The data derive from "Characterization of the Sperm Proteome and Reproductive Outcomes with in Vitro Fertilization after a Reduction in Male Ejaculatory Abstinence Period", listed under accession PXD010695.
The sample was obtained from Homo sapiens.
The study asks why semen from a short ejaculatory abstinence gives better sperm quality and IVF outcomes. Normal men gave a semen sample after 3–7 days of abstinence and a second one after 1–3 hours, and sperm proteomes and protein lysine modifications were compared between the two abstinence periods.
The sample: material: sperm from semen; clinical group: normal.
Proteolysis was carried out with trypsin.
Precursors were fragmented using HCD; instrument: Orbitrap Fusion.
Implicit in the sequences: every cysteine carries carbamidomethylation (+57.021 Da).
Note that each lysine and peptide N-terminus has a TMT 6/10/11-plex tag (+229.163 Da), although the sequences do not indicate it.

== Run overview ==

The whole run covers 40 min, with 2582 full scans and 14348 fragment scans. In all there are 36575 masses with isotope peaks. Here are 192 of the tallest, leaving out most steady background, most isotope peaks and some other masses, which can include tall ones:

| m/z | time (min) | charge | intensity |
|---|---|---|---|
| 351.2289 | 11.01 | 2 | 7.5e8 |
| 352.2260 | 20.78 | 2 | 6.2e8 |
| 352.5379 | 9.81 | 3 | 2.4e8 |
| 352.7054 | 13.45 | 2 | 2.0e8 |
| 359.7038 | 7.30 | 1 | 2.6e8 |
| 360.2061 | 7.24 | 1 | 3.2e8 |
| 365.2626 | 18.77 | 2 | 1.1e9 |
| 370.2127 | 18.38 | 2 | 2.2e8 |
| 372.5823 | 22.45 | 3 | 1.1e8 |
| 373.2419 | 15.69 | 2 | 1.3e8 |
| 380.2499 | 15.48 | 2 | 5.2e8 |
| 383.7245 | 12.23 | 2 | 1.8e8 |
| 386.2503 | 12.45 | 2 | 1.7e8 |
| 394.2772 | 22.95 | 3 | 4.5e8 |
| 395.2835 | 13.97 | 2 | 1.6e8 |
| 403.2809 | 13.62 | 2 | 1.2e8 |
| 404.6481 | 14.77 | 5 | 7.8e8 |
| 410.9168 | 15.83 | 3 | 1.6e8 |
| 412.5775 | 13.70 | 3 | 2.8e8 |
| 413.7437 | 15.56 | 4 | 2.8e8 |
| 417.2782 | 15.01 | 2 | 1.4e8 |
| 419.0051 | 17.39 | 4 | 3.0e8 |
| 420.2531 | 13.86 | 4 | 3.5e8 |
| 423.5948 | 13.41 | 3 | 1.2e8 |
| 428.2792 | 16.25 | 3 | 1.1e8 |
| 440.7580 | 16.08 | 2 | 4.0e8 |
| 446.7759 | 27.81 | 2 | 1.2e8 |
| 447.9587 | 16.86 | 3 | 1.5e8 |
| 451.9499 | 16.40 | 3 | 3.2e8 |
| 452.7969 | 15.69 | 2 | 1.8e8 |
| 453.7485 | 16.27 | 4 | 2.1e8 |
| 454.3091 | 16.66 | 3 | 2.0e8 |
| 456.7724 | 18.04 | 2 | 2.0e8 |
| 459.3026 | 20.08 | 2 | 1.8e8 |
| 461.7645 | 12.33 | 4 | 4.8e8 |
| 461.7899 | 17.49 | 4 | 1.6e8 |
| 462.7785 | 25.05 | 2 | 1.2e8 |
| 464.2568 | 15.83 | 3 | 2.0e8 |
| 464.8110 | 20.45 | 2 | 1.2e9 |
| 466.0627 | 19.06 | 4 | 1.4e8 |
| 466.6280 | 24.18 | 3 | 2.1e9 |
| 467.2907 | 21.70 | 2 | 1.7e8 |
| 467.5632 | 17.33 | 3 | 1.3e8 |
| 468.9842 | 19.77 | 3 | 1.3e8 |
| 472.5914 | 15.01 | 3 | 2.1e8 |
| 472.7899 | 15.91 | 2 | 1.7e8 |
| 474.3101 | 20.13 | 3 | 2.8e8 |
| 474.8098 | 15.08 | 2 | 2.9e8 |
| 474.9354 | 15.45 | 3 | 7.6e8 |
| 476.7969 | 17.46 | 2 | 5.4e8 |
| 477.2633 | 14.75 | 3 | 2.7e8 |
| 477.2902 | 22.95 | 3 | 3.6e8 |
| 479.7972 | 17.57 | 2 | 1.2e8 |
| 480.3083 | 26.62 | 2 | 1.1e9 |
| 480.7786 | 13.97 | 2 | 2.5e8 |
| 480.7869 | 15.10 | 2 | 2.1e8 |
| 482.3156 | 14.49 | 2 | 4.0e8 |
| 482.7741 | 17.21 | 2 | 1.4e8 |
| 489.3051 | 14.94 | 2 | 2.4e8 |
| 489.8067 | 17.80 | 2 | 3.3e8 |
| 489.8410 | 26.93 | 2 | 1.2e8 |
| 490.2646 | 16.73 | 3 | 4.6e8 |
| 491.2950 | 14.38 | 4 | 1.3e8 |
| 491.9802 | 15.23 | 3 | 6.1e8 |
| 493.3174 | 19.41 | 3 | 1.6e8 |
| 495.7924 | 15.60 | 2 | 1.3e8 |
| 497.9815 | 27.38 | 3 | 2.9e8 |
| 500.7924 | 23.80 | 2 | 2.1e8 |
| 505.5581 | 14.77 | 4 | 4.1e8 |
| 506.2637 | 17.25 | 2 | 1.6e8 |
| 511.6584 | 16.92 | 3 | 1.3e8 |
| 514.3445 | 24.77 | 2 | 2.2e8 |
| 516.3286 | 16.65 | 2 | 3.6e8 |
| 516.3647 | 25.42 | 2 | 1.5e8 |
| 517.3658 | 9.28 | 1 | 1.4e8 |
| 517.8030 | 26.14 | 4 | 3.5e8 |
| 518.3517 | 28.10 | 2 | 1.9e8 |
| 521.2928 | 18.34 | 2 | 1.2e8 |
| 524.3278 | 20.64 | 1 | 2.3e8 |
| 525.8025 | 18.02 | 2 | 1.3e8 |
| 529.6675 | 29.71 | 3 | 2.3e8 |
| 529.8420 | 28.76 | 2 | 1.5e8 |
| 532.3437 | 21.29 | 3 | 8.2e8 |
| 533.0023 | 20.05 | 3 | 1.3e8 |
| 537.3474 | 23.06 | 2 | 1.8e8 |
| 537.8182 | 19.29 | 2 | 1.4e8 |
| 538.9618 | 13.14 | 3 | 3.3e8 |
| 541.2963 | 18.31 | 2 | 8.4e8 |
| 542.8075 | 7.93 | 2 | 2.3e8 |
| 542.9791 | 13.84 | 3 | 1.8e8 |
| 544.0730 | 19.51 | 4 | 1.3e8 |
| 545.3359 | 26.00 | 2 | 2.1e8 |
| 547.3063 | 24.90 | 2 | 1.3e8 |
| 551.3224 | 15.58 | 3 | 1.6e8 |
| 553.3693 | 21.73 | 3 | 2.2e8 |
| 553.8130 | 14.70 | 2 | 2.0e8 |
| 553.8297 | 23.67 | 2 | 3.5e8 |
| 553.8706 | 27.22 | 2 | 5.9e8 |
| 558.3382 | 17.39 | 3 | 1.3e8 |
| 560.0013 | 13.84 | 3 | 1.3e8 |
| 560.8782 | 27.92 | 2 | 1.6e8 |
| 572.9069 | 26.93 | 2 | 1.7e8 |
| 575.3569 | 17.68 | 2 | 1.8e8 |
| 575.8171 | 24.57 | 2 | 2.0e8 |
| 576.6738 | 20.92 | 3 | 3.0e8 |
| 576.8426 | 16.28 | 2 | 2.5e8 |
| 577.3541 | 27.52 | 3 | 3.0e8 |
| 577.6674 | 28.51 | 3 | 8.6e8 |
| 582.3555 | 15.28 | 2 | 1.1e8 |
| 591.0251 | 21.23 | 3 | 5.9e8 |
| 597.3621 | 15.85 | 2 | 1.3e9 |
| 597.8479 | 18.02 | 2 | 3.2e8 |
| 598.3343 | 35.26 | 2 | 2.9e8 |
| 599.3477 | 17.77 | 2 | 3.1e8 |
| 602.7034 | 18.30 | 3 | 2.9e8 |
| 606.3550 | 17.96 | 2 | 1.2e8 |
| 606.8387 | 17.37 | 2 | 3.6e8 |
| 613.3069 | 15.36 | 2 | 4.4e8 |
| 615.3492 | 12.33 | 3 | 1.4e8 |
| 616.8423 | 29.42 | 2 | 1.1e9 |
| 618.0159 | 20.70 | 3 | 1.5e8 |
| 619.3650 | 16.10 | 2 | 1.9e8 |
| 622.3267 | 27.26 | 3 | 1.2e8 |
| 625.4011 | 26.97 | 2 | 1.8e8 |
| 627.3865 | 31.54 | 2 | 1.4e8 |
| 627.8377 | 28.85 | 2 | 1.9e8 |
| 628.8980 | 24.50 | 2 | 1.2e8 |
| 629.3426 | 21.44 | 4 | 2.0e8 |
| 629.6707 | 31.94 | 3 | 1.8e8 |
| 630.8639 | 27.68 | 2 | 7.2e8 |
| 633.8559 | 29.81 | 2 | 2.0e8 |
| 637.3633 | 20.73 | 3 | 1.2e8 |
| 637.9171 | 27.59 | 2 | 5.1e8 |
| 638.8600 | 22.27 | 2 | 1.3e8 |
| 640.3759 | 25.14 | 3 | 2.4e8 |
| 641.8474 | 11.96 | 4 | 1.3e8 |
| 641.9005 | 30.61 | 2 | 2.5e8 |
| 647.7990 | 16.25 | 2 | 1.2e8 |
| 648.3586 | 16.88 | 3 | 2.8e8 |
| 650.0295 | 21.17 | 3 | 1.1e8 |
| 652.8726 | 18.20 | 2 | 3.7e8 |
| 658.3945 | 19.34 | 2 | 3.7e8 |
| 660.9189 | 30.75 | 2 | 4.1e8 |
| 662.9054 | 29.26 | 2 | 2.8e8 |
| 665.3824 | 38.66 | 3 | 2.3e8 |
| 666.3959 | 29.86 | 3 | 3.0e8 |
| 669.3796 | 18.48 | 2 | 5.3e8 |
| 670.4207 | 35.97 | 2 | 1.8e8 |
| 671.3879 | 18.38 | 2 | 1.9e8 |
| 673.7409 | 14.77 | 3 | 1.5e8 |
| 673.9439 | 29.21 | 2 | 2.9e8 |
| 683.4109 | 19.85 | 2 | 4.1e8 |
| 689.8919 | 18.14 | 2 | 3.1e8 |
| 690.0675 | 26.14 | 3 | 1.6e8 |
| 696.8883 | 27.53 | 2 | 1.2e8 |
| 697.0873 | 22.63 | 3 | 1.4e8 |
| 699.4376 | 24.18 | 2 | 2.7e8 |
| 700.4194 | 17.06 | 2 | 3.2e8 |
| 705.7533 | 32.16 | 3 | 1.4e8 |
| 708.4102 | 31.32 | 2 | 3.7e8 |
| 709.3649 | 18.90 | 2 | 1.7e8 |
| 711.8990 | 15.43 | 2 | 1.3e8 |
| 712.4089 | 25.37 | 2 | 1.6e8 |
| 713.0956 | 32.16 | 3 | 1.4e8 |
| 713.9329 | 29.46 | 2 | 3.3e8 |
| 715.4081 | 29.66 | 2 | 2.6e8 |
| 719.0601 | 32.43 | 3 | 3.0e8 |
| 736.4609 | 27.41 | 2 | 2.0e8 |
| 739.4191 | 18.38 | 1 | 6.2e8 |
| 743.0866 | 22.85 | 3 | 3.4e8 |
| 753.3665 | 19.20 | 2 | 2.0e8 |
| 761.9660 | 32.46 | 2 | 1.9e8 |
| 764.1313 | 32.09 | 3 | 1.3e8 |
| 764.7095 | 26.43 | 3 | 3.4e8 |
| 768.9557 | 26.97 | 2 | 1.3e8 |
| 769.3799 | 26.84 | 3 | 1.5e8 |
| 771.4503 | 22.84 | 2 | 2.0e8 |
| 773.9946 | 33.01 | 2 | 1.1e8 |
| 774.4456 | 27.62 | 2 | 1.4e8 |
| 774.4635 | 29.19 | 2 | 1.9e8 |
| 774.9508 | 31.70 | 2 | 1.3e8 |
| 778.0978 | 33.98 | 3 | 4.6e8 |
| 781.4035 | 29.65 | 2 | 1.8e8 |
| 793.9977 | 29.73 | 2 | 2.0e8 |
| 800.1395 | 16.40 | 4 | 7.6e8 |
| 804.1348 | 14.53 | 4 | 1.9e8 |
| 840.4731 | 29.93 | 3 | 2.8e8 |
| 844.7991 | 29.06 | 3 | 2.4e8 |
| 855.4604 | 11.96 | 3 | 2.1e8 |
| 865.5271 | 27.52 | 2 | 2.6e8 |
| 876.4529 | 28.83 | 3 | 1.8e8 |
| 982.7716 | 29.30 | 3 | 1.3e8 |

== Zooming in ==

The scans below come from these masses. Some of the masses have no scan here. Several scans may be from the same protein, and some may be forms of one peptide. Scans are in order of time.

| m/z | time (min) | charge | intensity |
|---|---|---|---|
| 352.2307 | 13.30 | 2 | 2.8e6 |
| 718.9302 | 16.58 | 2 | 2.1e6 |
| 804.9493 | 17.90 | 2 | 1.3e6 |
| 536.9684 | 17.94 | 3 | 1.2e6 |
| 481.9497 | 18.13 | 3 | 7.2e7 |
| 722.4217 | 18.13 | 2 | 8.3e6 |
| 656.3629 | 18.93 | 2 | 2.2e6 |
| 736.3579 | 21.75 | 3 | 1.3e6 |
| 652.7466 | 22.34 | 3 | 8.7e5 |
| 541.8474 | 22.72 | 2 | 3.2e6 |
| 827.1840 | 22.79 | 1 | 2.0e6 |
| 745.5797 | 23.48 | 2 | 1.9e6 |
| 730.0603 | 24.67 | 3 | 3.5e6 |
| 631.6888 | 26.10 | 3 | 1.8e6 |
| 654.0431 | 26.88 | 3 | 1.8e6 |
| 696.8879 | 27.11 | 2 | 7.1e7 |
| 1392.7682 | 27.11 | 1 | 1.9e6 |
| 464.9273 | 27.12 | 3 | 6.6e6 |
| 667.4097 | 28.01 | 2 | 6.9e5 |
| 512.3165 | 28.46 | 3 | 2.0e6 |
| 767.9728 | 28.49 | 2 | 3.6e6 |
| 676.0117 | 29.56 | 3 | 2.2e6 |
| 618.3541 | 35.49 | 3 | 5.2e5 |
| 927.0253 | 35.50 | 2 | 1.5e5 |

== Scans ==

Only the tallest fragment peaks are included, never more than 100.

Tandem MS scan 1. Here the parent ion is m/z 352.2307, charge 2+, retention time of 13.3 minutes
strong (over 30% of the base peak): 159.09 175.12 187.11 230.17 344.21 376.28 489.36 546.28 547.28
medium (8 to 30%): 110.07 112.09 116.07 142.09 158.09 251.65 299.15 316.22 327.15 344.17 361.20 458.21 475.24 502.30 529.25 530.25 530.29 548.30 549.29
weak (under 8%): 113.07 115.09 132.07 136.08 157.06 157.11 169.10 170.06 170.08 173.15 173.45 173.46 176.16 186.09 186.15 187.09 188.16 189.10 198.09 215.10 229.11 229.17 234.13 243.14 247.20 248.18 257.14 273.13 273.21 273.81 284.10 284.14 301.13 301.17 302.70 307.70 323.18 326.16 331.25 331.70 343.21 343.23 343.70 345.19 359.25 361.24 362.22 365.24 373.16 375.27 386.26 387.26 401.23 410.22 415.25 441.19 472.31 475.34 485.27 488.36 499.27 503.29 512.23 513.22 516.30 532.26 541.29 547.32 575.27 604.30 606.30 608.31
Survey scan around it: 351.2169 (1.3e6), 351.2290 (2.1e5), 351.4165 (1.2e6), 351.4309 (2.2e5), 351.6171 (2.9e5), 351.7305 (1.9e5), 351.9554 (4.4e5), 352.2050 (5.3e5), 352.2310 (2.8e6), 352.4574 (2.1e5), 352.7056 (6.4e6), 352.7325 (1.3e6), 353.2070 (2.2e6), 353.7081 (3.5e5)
Proposed peptide: unidentified

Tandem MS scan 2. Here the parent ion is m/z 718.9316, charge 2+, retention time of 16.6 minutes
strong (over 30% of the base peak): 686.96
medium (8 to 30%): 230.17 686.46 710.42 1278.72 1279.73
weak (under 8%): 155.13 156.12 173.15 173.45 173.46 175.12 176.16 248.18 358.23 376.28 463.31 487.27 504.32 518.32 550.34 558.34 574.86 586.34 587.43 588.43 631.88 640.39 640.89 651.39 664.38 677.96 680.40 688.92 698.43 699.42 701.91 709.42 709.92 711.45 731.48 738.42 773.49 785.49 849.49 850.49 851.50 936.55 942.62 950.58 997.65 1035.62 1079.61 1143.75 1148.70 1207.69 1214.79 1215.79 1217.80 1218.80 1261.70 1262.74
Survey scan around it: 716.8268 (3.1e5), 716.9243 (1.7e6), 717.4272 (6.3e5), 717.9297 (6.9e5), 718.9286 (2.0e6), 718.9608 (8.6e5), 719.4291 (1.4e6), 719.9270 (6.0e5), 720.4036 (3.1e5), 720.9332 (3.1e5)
Proposed peptide: GKEYVLNR (confidence 95%)
From: Tektin bundle-interacting protein 1 (TEKTIP1, A6NCJ1)
Fragment matches: 175.12 y1, 664.38 y5, 773.49 b3, 936.55 b4, 1035.62 b5, 518.32 b5²⁺, 1148.70 b6, 574.86 b6²⁺, 1262.74 b7, 631.88 b7²⁺, 709.92 precursor-H2O²⁺, 710.42 precursor-NH3²⁺, 230.17 tag ion
Another precursor seems to contribute: QEVISTSSK, charge 2, m/z 718.92; its peaks: 376.28 y1, 463.31 y2, 487.27 b2, 550.34 y3, 586.34 b3, 651.39 y4, 699.42 b4, 738.42 y5, 851.50 y6, 950.58 y7, 1079.61 y8

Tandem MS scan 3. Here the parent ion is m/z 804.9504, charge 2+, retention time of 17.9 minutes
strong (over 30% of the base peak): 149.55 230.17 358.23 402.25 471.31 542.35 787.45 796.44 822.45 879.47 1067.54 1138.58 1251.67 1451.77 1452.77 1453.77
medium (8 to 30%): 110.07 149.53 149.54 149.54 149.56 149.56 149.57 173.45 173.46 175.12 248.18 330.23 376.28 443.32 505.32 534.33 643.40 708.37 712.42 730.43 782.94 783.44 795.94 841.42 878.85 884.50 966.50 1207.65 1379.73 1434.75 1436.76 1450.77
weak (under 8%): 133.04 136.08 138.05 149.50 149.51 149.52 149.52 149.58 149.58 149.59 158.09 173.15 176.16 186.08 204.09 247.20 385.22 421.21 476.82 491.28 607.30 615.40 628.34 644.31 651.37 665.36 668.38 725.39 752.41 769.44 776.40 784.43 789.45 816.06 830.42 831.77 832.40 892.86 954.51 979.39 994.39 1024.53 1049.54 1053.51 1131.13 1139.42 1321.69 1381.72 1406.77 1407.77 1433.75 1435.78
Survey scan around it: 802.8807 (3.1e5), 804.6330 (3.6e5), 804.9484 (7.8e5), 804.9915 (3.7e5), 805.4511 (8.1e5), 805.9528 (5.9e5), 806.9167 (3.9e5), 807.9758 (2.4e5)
Proposed peptide: QIATSGPPPEGGLR (confidence 99%)
From: Small VCP/p97-interacting protein (SVIP, Q8NHG7)
Fragment matches: 175.12 y1, 402.25 y4, 628.34 y6, 725.39 y7, 822.45 y8, 879.47 y9, 966.50 y10, 1067.54 y11, 1138.58 y12, 1251.67 y13, 358.23 b1, 471.31 b2, 542.35 b3, 643.40 b4, 730.43 b5, 787.45 b6, 884.50 b7, 1207.65 b10, 1321.69 b12, 158.09 y1-NH3, 385.22 y4-NH3, 708.37 y7-NH3, 1049.54 y11-H2O, 712.42 b5-H2O, 769.44 b6-H2O, 330.23 a1, 443.32 a2, 615.40 a4, 795.94 precursor-H2O²⁺, 796.44 precursor-NH3²⁺, 230.17 tag ion

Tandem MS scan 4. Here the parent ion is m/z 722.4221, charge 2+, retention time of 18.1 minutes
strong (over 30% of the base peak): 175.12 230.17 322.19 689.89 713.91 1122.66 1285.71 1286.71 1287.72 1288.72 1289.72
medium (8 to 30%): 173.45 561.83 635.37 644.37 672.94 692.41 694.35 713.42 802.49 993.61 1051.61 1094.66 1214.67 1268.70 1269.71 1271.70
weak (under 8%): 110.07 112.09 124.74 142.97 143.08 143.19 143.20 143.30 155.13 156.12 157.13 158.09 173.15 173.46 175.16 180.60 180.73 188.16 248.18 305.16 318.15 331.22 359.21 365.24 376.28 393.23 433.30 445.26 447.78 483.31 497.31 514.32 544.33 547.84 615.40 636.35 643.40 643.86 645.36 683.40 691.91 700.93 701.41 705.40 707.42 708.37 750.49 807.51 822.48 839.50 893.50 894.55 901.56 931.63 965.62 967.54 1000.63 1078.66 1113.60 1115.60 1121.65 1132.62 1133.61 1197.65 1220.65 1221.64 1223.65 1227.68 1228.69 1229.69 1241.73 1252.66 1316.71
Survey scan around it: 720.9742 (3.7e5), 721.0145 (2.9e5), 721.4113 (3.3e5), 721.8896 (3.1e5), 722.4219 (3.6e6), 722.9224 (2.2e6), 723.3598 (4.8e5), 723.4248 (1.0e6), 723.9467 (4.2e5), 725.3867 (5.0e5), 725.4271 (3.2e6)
Proposed peptide: YKGSVEFR (confidence 99%)
From: Glyceraldehyde-3-phosphate dehydrogenase, testis-specific (GAPDHS, O14556)
Fragment matches: 175.12 y1, 322.19 y2, 694.35 y6, 1051.61 y7, 393.23 b1, 750.49 b2, 807.51 b3, 894.55 b4, 447.78 b4²⁺, 993.61 b5, 497.31 b5²⁺, 1122.66 b6, 561.83 b6²⁺, 635.37 b7²⁺, 158.09 y1-NH3, 305.16 y2-NH3, 365.24 a1, 965.62 a5, 1094.66 a6, 713.42 precursor-H2O²⁺, 713.91 precursor-NH3²⁺, 112.09 R-NH3 immonium, 230.17 tag ion

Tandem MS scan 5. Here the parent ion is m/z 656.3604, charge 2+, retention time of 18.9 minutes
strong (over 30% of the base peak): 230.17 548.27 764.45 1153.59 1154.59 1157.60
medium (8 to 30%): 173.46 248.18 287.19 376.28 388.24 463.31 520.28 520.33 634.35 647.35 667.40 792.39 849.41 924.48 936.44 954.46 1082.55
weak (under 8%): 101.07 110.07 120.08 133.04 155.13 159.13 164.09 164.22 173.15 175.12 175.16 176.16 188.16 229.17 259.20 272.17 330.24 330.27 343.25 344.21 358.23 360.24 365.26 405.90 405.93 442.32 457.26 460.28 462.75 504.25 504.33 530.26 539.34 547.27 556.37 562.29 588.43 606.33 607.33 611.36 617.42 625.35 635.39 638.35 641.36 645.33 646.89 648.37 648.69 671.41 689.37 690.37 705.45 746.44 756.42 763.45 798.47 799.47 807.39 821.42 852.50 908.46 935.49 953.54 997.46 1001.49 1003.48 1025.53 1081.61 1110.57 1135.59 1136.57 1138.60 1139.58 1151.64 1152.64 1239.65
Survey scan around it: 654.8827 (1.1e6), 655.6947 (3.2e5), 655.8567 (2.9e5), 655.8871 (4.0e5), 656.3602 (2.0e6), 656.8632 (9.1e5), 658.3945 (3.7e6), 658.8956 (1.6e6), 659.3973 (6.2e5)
Proposed peptide: GTCPFGSK (confidence 99%)
From: E3 ubiquitin-protein ligase makorin-2 (MKRN2, Q9H000)
Fragment matches: 376.28 y1, 463.31 y2, 520.33 y3, 667.40 y4, 764.45 y5, 924.48 y6, 462.75 y6²⁺, 1025.53 y7, 287.19 b1, 388.24 b2, 548.27 b3, 645.33 b4, 792.39 b5, 849.41 b6, 936.44 b7, 746.44 y5-H2O, 530.26 b3-H2O, 259.20 a1, 360.24 a2, 520.28 a3, 821.42 a6, 647.35 precursor-H2O²⁺, 120.08 F immonium, 133.04 C(cam) immonium, 230.17 tag ion

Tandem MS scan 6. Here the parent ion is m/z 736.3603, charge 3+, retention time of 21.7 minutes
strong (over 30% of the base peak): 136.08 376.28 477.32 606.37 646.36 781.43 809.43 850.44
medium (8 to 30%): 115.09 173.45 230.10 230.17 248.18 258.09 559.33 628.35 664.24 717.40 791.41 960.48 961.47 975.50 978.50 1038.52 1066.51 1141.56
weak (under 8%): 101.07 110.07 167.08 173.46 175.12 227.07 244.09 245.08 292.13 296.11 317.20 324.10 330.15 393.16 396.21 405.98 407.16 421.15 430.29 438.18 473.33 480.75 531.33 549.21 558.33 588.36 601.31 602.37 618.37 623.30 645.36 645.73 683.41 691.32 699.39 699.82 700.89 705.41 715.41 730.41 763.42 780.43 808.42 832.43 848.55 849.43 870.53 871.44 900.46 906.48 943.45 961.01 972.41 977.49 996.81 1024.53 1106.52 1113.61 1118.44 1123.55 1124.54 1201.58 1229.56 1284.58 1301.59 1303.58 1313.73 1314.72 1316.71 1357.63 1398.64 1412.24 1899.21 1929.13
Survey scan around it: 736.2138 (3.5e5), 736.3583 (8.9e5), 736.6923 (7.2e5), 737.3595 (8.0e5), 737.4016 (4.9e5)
Proposed peptide: SLESYPCYQDEETK (confidence 99%)
From: Androglobin (ADGB, Q8N7X0)
Fragment matches: 376.28 y1, 477.32 y2, 606.37 y3, 850.44 y5, 978.50 y6, 1141.56 y7, 1301.59 y8, 1398.64 y9, 699.82 y9²⁺, 317.20 b1, 430.29 b2, 559.33 b3, 646.36 b4, 809.43 b5, 906.48 b6, 1066.51 b7, 1229.56 b8, 1357.63 b9, 588.36 y3-H2O, 717.40 y4-H2O, 832.43 y5-H2O, 960.48 y6-H2O, 961.47 y6-NH3, 480.75 y6-H2O²⁺, 1123.55 y7-H2O, 691.32 y9-NH3²⁺, 628.35 b4-H2O, 791.41 b5-H2O, 531.33 a3, 618.37 a4, 781.43 a5, 1038.52 a7, 1201.58 a8, 227.07 internal DE-H2O, 230.10 internal PC-CO, 244.09 internal QD, 245.08 internal DE, 258.09 internal PC, 292.13 internal YQ, 296.11 internal CY-CO, 324.10 internal CY, 407.16 internal YQD, 421.15 internal YPC, 549.21 internal PCYQ, 664.24 internal PCYQD, 101.07 Q immonium, 136.08 Y immonium, 230.17 tag ion

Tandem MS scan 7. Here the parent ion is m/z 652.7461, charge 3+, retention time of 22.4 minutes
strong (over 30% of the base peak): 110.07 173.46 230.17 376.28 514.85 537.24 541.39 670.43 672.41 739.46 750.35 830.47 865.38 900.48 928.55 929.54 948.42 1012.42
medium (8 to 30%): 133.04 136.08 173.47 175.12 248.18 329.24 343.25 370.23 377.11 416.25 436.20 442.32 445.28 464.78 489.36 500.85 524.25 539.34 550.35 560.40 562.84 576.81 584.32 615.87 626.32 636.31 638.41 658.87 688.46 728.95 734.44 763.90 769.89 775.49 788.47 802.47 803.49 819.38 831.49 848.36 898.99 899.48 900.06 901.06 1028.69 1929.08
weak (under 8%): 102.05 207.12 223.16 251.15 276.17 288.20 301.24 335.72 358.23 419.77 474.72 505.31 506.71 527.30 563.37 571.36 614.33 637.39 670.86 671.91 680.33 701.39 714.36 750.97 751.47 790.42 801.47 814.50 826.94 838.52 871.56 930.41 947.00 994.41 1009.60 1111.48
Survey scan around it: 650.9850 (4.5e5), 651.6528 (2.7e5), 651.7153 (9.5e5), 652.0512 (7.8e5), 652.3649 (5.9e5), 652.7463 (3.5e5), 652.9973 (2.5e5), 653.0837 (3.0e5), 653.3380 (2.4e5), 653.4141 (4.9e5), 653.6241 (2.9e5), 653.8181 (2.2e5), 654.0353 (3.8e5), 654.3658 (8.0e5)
Proposed peptide: VQITKPPPNFK (confidence 85%) / another sequence or form (confidence 15%)
From: Androglobin (ADGB, Q8N7X0)
Fragment matches: 376.28 y1, 637.39 y3, 734.44 y4, 831.49 y5, 416.25 y5²⁺, 928.55 y6, 464.78 y6²⁺, 814.50 y10²⁺, 329.24 b1, 1028.69 b5, 514.85 b5²⁺, 563.37 b6²⁺, 301.24 a1, 230.17 tag ion

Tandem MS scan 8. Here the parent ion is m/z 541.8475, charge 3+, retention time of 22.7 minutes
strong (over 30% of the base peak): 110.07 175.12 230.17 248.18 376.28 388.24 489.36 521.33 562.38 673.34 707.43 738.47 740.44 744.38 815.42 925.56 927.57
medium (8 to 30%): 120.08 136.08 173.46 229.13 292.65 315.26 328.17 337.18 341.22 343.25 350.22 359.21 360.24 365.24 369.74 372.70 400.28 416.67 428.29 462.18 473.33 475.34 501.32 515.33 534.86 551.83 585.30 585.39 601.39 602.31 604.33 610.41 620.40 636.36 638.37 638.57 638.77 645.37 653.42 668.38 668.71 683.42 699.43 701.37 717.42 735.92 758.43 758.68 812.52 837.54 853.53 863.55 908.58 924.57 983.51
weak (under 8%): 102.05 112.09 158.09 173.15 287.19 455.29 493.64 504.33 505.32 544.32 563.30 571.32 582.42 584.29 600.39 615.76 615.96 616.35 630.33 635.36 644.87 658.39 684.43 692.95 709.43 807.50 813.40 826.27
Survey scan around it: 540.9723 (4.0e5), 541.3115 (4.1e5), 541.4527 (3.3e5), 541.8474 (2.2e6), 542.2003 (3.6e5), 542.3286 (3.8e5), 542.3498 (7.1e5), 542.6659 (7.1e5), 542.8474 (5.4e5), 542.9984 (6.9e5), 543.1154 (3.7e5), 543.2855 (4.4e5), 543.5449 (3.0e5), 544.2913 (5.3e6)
Proposed peptide: not identified

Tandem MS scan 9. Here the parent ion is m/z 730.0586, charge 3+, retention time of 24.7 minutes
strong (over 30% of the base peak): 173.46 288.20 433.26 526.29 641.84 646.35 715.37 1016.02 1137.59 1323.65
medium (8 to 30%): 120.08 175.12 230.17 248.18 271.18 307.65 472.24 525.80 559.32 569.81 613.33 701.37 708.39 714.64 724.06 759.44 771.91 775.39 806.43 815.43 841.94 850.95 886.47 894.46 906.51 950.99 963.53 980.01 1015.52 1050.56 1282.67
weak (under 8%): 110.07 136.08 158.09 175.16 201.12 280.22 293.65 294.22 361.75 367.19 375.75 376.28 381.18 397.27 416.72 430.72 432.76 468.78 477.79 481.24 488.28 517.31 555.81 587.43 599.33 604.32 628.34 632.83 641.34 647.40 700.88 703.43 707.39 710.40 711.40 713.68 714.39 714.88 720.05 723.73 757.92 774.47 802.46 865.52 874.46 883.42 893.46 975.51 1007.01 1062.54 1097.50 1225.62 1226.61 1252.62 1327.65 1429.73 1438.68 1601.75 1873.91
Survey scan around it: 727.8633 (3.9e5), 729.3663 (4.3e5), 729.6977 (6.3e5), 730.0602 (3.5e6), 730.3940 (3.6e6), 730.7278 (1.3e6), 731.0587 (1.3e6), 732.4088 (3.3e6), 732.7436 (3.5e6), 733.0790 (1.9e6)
Proposed peptide: KYDADSSGFISAAELR (confidence 99%)
From: Secretagogin (SCGN, O76038)
Fragment matches: 175.12 y1, 288.20 y2, 488.28 y4, 559.32 y5, 646.35 y6, 759.44 y7, 906.51 y8, 963.53 y9, 1050.56 y10, 1137.59 y11, 1252.62 y12, 1323.65 y13, 1438.68 y14, 1601.75 y15, 587.43 b1, 294.22 b1²⁺, 375.75 b2²⁺, 865.52 b3, 433.26 b3²⁺, 468.78 b4²⁺, 526.29 b5²⁺, 569.81 b6²⁺, 613.33 b7²⁺, 1282.67 b8, 641.84 b8²⁺, 1429.73 b9, 715.37 b9²⁺, 771.91 b10²⁺, 815.43 b11²⁺, 850.95 b12²⁺, 886.47 b13²⁺, 950.99 b14²⁺, 158.09 y1-NH3, 271.18 y2-NH3, 628.34 y6-H2O, 604.32 b7-H2O²⁺, 632.83 b8-H2O²⁺, 806.43 b11-H2O²⁺, 841.94 b12-H2O²⁺, 724.06 precursor-H2O³⁺, 201.12 internal IS, 120.08 F immonium, 136.08 Y immonium, 230.17 tag ion

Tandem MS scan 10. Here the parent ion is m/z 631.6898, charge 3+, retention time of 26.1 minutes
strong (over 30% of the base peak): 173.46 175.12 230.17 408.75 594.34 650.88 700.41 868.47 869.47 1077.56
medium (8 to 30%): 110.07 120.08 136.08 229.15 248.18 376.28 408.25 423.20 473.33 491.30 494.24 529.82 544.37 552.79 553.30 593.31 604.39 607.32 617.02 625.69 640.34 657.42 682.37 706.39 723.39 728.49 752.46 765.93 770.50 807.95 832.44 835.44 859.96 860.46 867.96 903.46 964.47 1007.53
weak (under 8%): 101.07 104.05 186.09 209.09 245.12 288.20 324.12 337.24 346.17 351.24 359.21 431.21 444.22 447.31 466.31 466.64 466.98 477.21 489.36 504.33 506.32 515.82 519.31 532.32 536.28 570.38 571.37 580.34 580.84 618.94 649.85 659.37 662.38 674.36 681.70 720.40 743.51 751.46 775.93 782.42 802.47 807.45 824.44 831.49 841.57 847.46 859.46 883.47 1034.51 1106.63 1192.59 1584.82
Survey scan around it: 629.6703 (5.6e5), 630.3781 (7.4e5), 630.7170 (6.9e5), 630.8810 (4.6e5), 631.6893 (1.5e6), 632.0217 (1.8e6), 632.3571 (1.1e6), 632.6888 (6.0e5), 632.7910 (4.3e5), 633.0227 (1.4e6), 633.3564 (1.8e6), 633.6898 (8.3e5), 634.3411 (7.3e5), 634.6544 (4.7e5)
Proposed peptide: NKDLEELVMTSR (confidence 99%)
From: Axonemal dynein light chain domain-containing protein 1 (AXDND1, Q5T1B0)
Fragment matches: 175.12 y1, 494.24 y4, 593.31 y5, 706.39 y6, 835.44 y7, 964.47 y8, 1077.56 y9, 1192.59 y10, 351.24 b2²⁺, 408.75 b3²⁺, 529.82 b5²⁺, 594.34 b6²⁺, 650.88 b7²⁺, 700.41 b8²⁺, 765.93 b9²⁺, 245.12 y2-NH3, 346.17 y3-NH3, 477.21 y4-NH3, 807.45 b10-H2O²⁺, 625.69 precursor-H2O³⁺, 104.05 M immonium, 230.17 tag ion, 807.95 b10-H2O²⁺ isotope

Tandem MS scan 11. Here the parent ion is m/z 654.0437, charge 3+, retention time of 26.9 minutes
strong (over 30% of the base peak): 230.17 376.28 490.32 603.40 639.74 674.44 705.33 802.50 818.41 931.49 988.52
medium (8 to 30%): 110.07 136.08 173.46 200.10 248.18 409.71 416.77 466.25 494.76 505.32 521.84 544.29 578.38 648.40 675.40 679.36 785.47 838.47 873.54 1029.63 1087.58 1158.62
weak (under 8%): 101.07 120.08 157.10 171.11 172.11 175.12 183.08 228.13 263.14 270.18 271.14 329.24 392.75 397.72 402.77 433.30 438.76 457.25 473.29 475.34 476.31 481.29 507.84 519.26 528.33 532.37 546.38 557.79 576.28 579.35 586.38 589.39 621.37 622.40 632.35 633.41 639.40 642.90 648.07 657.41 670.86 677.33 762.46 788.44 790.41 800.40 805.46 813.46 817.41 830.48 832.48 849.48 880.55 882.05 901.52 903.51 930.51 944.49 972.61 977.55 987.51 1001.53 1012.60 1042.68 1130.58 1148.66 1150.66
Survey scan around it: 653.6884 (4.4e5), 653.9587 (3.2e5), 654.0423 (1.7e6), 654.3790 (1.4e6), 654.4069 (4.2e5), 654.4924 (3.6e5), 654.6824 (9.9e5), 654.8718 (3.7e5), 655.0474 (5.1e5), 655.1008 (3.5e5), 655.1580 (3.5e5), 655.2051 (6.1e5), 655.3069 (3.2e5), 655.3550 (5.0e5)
Proposed peptide: SSDGEIIGVAQAINK (confidence 99%)
From: Dual 3',5'-cyclic-AMP and -GMP phosphodiesterase 11A (PDE11A, Q9HCR9)
Fragment matches: 376.28 y1, 490.32 y2, 603.40 y3, 674.44 y4, 802.50 y5, 873.54 y6, 972.61 y7, 1029.63 y8, 481.29 y12³⁺, 519.26 b3, 576.28 b4, 705.33 b5, 818.41 b6, 931.49 b7, 988.52 b8, 1087.58 b9, 1158.62 b10, 473.29 y2-NH3, 586.38 y3-NH3, 657.41 y4-NH3, 785.47 y5-NH3, 1012.60 y8-NH3, 813.46 y14-H2O²⁺, 800.40 b6-H2O, 677.33 a5, 790.41 a6, 157.10 internal GV, 171.11 internal IG, 172.11 internal AQ-CO, 200.10 internal AQ, 228.13 internal IN, 270.18 internal IGV, 271.14 internal AQA, 101.07 Q immonium, 230.17 tag ion

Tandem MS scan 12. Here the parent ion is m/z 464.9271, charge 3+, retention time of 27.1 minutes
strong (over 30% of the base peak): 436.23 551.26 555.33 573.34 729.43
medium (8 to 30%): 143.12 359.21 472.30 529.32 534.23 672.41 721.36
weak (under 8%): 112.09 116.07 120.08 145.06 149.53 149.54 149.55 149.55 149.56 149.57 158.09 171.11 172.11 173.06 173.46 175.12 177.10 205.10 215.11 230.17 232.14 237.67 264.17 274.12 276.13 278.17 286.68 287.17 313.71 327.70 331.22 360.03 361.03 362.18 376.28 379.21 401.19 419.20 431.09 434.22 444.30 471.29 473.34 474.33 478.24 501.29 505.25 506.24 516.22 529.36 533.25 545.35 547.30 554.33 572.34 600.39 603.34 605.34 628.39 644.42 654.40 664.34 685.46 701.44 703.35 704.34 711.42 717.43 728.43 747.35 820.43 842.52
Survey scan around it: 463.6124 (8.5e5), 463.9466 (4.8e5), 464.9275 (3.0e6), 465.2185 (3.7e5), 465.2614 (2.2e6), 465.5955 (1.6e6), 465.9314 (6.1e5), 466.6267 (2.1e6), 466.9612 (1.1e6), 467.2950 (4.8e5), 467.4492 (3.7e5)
Proposed peptide: ELTVGIN[Deamidated]GFGR (confidence 99%)
From: Glyceraldehyde-3-phosphate dehydrogenase, testis-specific (GAPDHS, O14556)
Fragment matches: 175.12 y1, 232.14 y2, 379.21 y3, 436.23 y4, 551.26 y5, 276.13 y5²⁺, 664.34 y6, 721.36 y7, 820.43 y8, 359.21 b1, 472.30 b2, 573.34 b3, 672.41 b4, 729.43 b5, 842.52 b6, 158.09 y1-NH3, 215.11 y2-NH3, 362.18 y3-NH3, 419.20 y4-NH3, 534.23 y5-NH3, 704.34 y7-NH3, 555.33 b3-H2O, 654.40 b4-H2O, 711.42 b5-H2O, 331.22 a1, 444.30 a2, 545.35 a3, 644.42 a4, 701.44 a5, 143.12 internal GI-CO, 145.06 internal N[Deamidated]G-CO, 171.11 internal GI, 173.06 internal N[Deamidated]G, 177.10 internal GF-CO, 205.10 internal GF, 112.09 R-NH3 immonium, 120.08 F immonium, 230.17 tag ion

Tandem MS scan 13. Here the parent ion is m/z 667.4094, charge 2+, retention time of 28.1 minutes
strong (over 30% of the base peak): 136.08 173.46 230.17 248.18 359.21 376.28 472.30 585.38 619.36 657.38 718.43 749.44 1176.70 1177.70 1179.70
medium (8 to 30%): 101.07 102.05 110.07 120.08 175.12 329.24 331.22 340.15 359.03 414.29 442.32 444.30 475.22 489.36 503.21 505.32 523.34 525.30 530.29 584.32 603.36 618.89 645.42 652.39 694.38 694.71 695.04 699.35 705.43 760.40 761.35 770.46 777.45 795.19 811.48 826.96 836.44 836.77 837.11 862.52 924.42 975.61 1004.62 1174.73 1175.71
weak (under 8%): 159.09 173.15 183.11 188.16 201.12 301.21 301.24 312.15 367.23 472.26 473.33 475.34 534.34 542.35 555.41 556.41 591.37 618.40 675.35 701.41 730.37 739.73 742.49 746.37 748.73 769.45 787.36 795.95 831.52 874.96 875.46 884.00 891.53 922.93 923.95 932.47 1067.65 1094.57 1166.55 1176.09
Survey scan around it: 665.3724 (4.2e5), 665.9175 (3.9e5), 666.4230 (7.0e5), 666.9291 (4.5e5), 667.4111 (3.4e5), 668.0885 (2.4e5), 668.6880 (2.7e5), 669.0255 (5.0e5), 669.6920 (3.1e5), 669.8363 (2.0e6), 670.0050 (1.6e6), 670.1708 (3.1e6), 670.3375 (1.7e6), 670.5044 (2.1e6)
Proposed peptide: EILPEFK (confidence 90%)
From: Androglobin (ADGB, Q8N7X0)
Fragment matches: 376.28 y1, 523.34 y2, 652.39 y3, 749.44 y4, 862.52 y5, 975.61 y6, 359.21 b1, 472.30 b2, 585.38 b3, 811.48 b5, 331.22 a1, 444.30 a2, 102.05 E immonium, 120.08 F immonium, 230.17 tag ion

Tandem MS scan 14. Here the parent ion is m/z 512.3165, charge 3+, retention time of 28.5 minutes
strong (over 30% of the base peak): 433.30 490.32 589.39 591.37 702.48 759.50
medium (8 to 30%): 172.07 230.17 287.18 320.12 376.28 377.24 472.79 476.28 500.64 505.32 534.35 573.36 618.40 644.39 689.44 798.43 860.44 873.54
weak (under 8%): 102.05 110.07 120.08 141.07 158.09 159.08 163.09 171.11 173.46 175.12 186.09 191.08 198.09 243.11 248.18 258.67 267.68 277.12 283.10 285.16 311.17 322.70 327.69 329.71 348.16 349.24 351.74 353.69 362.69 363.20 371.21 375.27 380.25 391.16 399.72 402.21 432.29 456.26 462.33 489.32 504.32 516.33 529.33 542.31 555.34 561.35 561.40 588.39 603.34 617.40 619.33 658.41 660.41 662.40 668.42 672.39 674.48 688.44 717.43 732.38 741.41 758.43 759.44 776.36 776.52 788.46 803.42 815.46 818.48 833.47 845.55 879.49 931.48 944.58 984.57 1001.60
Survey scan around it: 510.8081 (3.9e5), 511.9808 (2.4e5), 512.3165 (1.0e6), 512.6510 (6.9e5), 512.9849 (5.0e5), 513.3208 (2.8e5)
Proposed peptide: FLVIGNAGTGK (confidence 99%)
From: Ras-related protein Rab-4A (RAB4A, P20338)
Fragment matches: 376.28 y1, 433.30 y2, 534.35 y3, 267.68 y3²⁺, 591.37 y4, 662.40 y5, 833.47 y7, 377.24 b1, 490.32 b2, 589.39 b3, 702.48 b4, 759.50 b5, 873.54 b6, 944.58 b7, 1001.60 b8, 516.33 y3-H2O, 258.67 y3-H2O²⁺, 573.36 y4-H2O, 287.18 y4-H2O²⁺, 644.39 y5-H2O, 322.70 y5-H2O²⁺, 758.43 y6-H2O, 815.46 y7-H2O, 984.57 b8-NH3, 349.24 a1, 462.33 a2, 561.40 a3, 674.48 a4, 845.55 a6, 141.07 internal GT-H2O, 158.09 internal NA-CO, 159.08 internal GT, 171.11 internal IG, 172.07 internal GN, 186.09 internal NA, 243.11 internal GNA, 285.16 internal IGN, 120.08 F immonium, 230.17 tag ion

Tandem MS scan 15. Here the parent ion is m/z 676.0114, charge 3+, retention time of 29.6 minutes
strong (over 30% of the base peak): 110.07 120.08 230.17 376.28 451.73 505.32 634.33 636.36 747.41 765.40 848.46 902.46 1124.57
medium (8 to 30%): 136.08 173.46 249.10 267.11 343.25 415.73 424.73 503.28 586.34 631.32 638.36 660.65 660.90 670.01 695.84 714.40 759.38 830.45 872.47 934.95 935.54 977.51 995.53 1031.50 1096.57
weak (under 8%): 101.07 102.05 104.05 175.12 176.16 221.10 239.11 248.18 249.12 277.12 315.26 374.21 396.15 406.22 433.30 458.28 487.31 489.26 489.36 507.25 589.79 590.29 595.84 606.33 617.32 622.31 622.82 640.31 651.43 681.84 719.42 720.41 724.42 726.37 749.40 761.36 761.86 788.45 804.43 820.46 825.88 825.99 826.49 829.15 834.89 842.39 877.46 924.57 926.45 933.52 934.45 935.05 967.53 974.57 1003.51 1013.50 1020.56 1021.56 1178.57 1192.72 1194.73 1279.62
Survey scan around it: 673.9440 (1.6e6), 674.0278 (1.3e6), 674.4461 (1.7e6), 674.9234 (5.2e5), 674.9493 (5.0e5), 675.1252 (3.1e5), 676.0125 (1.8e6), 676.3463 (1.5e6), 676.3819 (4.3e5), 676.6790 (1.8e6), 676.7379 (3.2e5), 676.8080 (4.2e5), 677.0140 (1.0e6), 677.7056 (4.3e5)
Proposed peptide: ICMLTFEHEMEK (confidence 99%)
From: E3 ubiquitin-protein ligase makorin-2 (MKRN2, Q9H000)
Fragment matches: 376.28 y1, 505.32 y2, 636.36 y3, 765.40 y4, 902.46 y5, 451.73 y5²⁺, 1031.50 y6, 1178.57 y7, 589.79 y7²⁺, 1279.62 y8, 640.31 y8²⁺, 842.39 y11²⁺, 343.25 b1, 503.28 b2, 634.33 b3, 747.41 b4, 848.46 b5, 995.53 b6, 1124.57 b7, 631.32 b8²⁺, 695.84 b9²⁺, 761.36 b10²⁺, 825.88 b11²⁺, 487.31 y2-H2O, 1013.50 y6-H2O, 507.25 y6-H2O²⁺, 830.45 b5-H2O, 977.51 b6-H2O, 622.31 b8-H2O²⁺, 315.26 a1, 606.33 a3, 719.42 a4, 820.46 a5, 967.53 a6, 1096.57 a7, 670.01 precursor-H2O³⁺, 239.11 internal EH-CO, 249.10 internal EH-H2O, 249.12 internal TF, 267.11 internal EH, 277.12 internal FE, 396.15 internal EHE, 102.05 E immonium, 104.05 M immonium, 110.07 H immonium, 120.08 F immonium, 230.17 tag ion, 622.82 b8-H2O²⁺ isotope, 761.86 b10²⁺ isotope

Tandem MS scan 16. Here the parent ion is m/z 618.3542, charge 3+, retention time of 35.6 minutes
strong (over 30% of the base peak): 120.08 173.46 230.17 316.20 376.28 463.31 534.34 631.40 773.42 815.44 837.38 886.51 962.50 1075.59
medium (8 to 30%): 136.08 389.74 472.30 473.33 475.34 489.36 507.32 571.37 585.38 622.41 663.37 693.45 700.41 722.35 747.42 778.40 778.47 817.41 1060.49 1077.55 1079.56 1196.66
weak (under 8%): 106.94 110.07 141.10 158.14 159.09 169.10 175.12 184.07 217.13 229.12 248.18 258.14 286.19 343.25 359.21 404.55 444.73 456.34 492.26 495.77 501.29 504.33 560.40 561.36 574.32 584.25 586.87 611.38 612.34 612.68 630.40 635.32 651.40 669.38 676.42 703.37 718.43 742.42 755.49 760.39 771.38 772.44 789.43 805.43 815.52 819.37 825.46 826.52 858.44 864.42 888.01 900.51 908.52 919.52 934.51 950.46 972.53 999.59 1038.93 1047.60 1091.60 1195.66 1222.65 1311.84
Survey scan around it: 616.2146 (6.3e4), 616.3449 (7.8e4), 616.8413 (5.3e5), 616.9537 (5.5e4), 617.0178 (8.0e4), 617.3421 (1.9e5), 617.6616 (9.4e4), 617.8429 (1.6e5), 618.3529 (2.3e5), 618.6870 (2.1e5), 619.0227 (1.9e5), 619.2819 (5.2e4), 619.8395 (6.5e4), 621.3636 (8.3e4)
Proposed peptide: ELIDDFIFPASK (confidence 99%)
From: Ubiquitin carboxyl-terminal hydrolase 9Y (USP9Y, O00507)
Fragment matches: 376.28 y1, 463.31 y2, 534.34 y3, 631.40 y4, 316.20 y4²⁺, 778.47 y5, 389.74 y5²⁺, 359.21 b1, 472.30 b2, 585.38 b3, 700.41 b4, 815.44 b5, 962.50 b6, 1075.59 b7, 1222.65 b8, 934.51 a6, 1047.60 a7, 612.34 precursor-H2O³⁺, 612.68 precursor-NH3³⁺, 141.10 internal PA-CO, 169.10 internal PA, 229.12 internal ID, 120.08 F immonium, 230.17 tag ion

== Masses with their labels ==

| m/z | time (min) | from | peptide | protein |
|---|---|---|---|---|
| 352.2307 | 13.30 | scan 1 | unlabelled | - |
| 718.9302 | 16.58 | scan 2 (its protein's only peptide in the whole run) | GKEYVLNR | TEKTIP1 (rests on one peptide) |
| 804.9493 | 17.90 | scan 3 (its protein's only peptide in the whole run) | QIATSGPPPEGGLR | SVIP (rests on one peptide) |
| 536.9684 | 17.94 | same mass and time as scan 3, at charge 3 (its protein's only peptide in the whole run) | QIATSGPPPEGGLR | SVIP (rests on one peptide) |
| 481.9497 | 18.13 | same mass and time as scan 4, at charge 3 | YKGSVEFR | GAPDHS |
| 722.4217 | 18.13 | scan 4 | YKGSVEFR | GAPDHS |
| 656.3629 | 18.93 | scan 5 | GTCPFGSK | MKRN2 |
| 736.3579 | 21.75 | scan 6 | SLESYPCYQDEETK | ADGB |
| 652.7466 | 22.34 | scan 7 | VQITKPPPNFK | ADGB |
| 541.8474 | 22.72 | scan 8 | unlabelled | - |
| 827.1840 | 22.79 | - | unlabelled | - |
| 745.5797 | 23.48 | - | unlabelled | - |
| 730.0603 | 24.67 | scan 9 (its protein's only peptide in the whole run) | KYDADSSGFISAAELR | SCGN (rests on one peptide) |
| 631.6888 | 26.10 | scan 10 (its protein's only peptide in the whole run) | NKDLEELVMTSR | AXDND1 (rests on one peptide) |
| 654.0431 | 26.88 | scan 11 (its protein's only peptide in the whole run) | SSDGEIIGVAQAINK | PDE11A (rests on one peptide) |
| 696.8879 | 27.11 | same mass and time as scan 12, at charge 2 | ELTVGIN[Deamidated]GFGR | GAPDHS |
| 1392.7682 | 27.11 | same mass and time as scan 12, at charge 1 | ELTVGIN[Deamidated]GFGR | GAPDHS |
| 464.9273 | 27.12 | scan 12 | ELTVGIN[Deamidated]GFGR | GAPDHS |
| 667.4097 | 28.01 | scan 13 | EILPEFK | ADGB |
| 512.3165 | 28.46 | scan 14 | FLVIGNAGTGK | RAB4A |
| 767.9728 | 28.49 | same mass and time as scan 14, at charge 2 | FLVIGNAGTGK | RAB4A |
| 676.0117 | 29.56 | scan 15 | ICMLTFEHEMEK | MKRN2 |
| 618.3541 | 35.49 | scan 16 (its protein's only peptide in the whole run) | ELIDDFIFPASK | USP9Y (rests on one peptide) |
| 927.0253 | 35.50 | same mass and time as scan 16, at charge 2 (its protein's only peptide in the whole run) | ELIDDFIFPASK | USP9Y (rests on one peptide) |

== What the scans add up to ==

- Scans 4 and 12: 2 peptides of Glyceraldehyde-3-phosphate dehydrogenase, testis-specific (GAPDHS, O14556). These scans cover residues 75-85 and 127-134 of its 408 residues.
- Scans 5 and 15: 2 peptides of E3 ubiquitin-protein ligase makorin-2 (MKRN2, Q9H000). These scans cover residues 215-226 and 335-342 of its 416 residues.
- Scans 6, 7 and 13: 3 peptides of Androglobin (ADGB, Q8N7X0). These scans cover residues 293-299, 853-863 and 972-985 of its 1667 residues.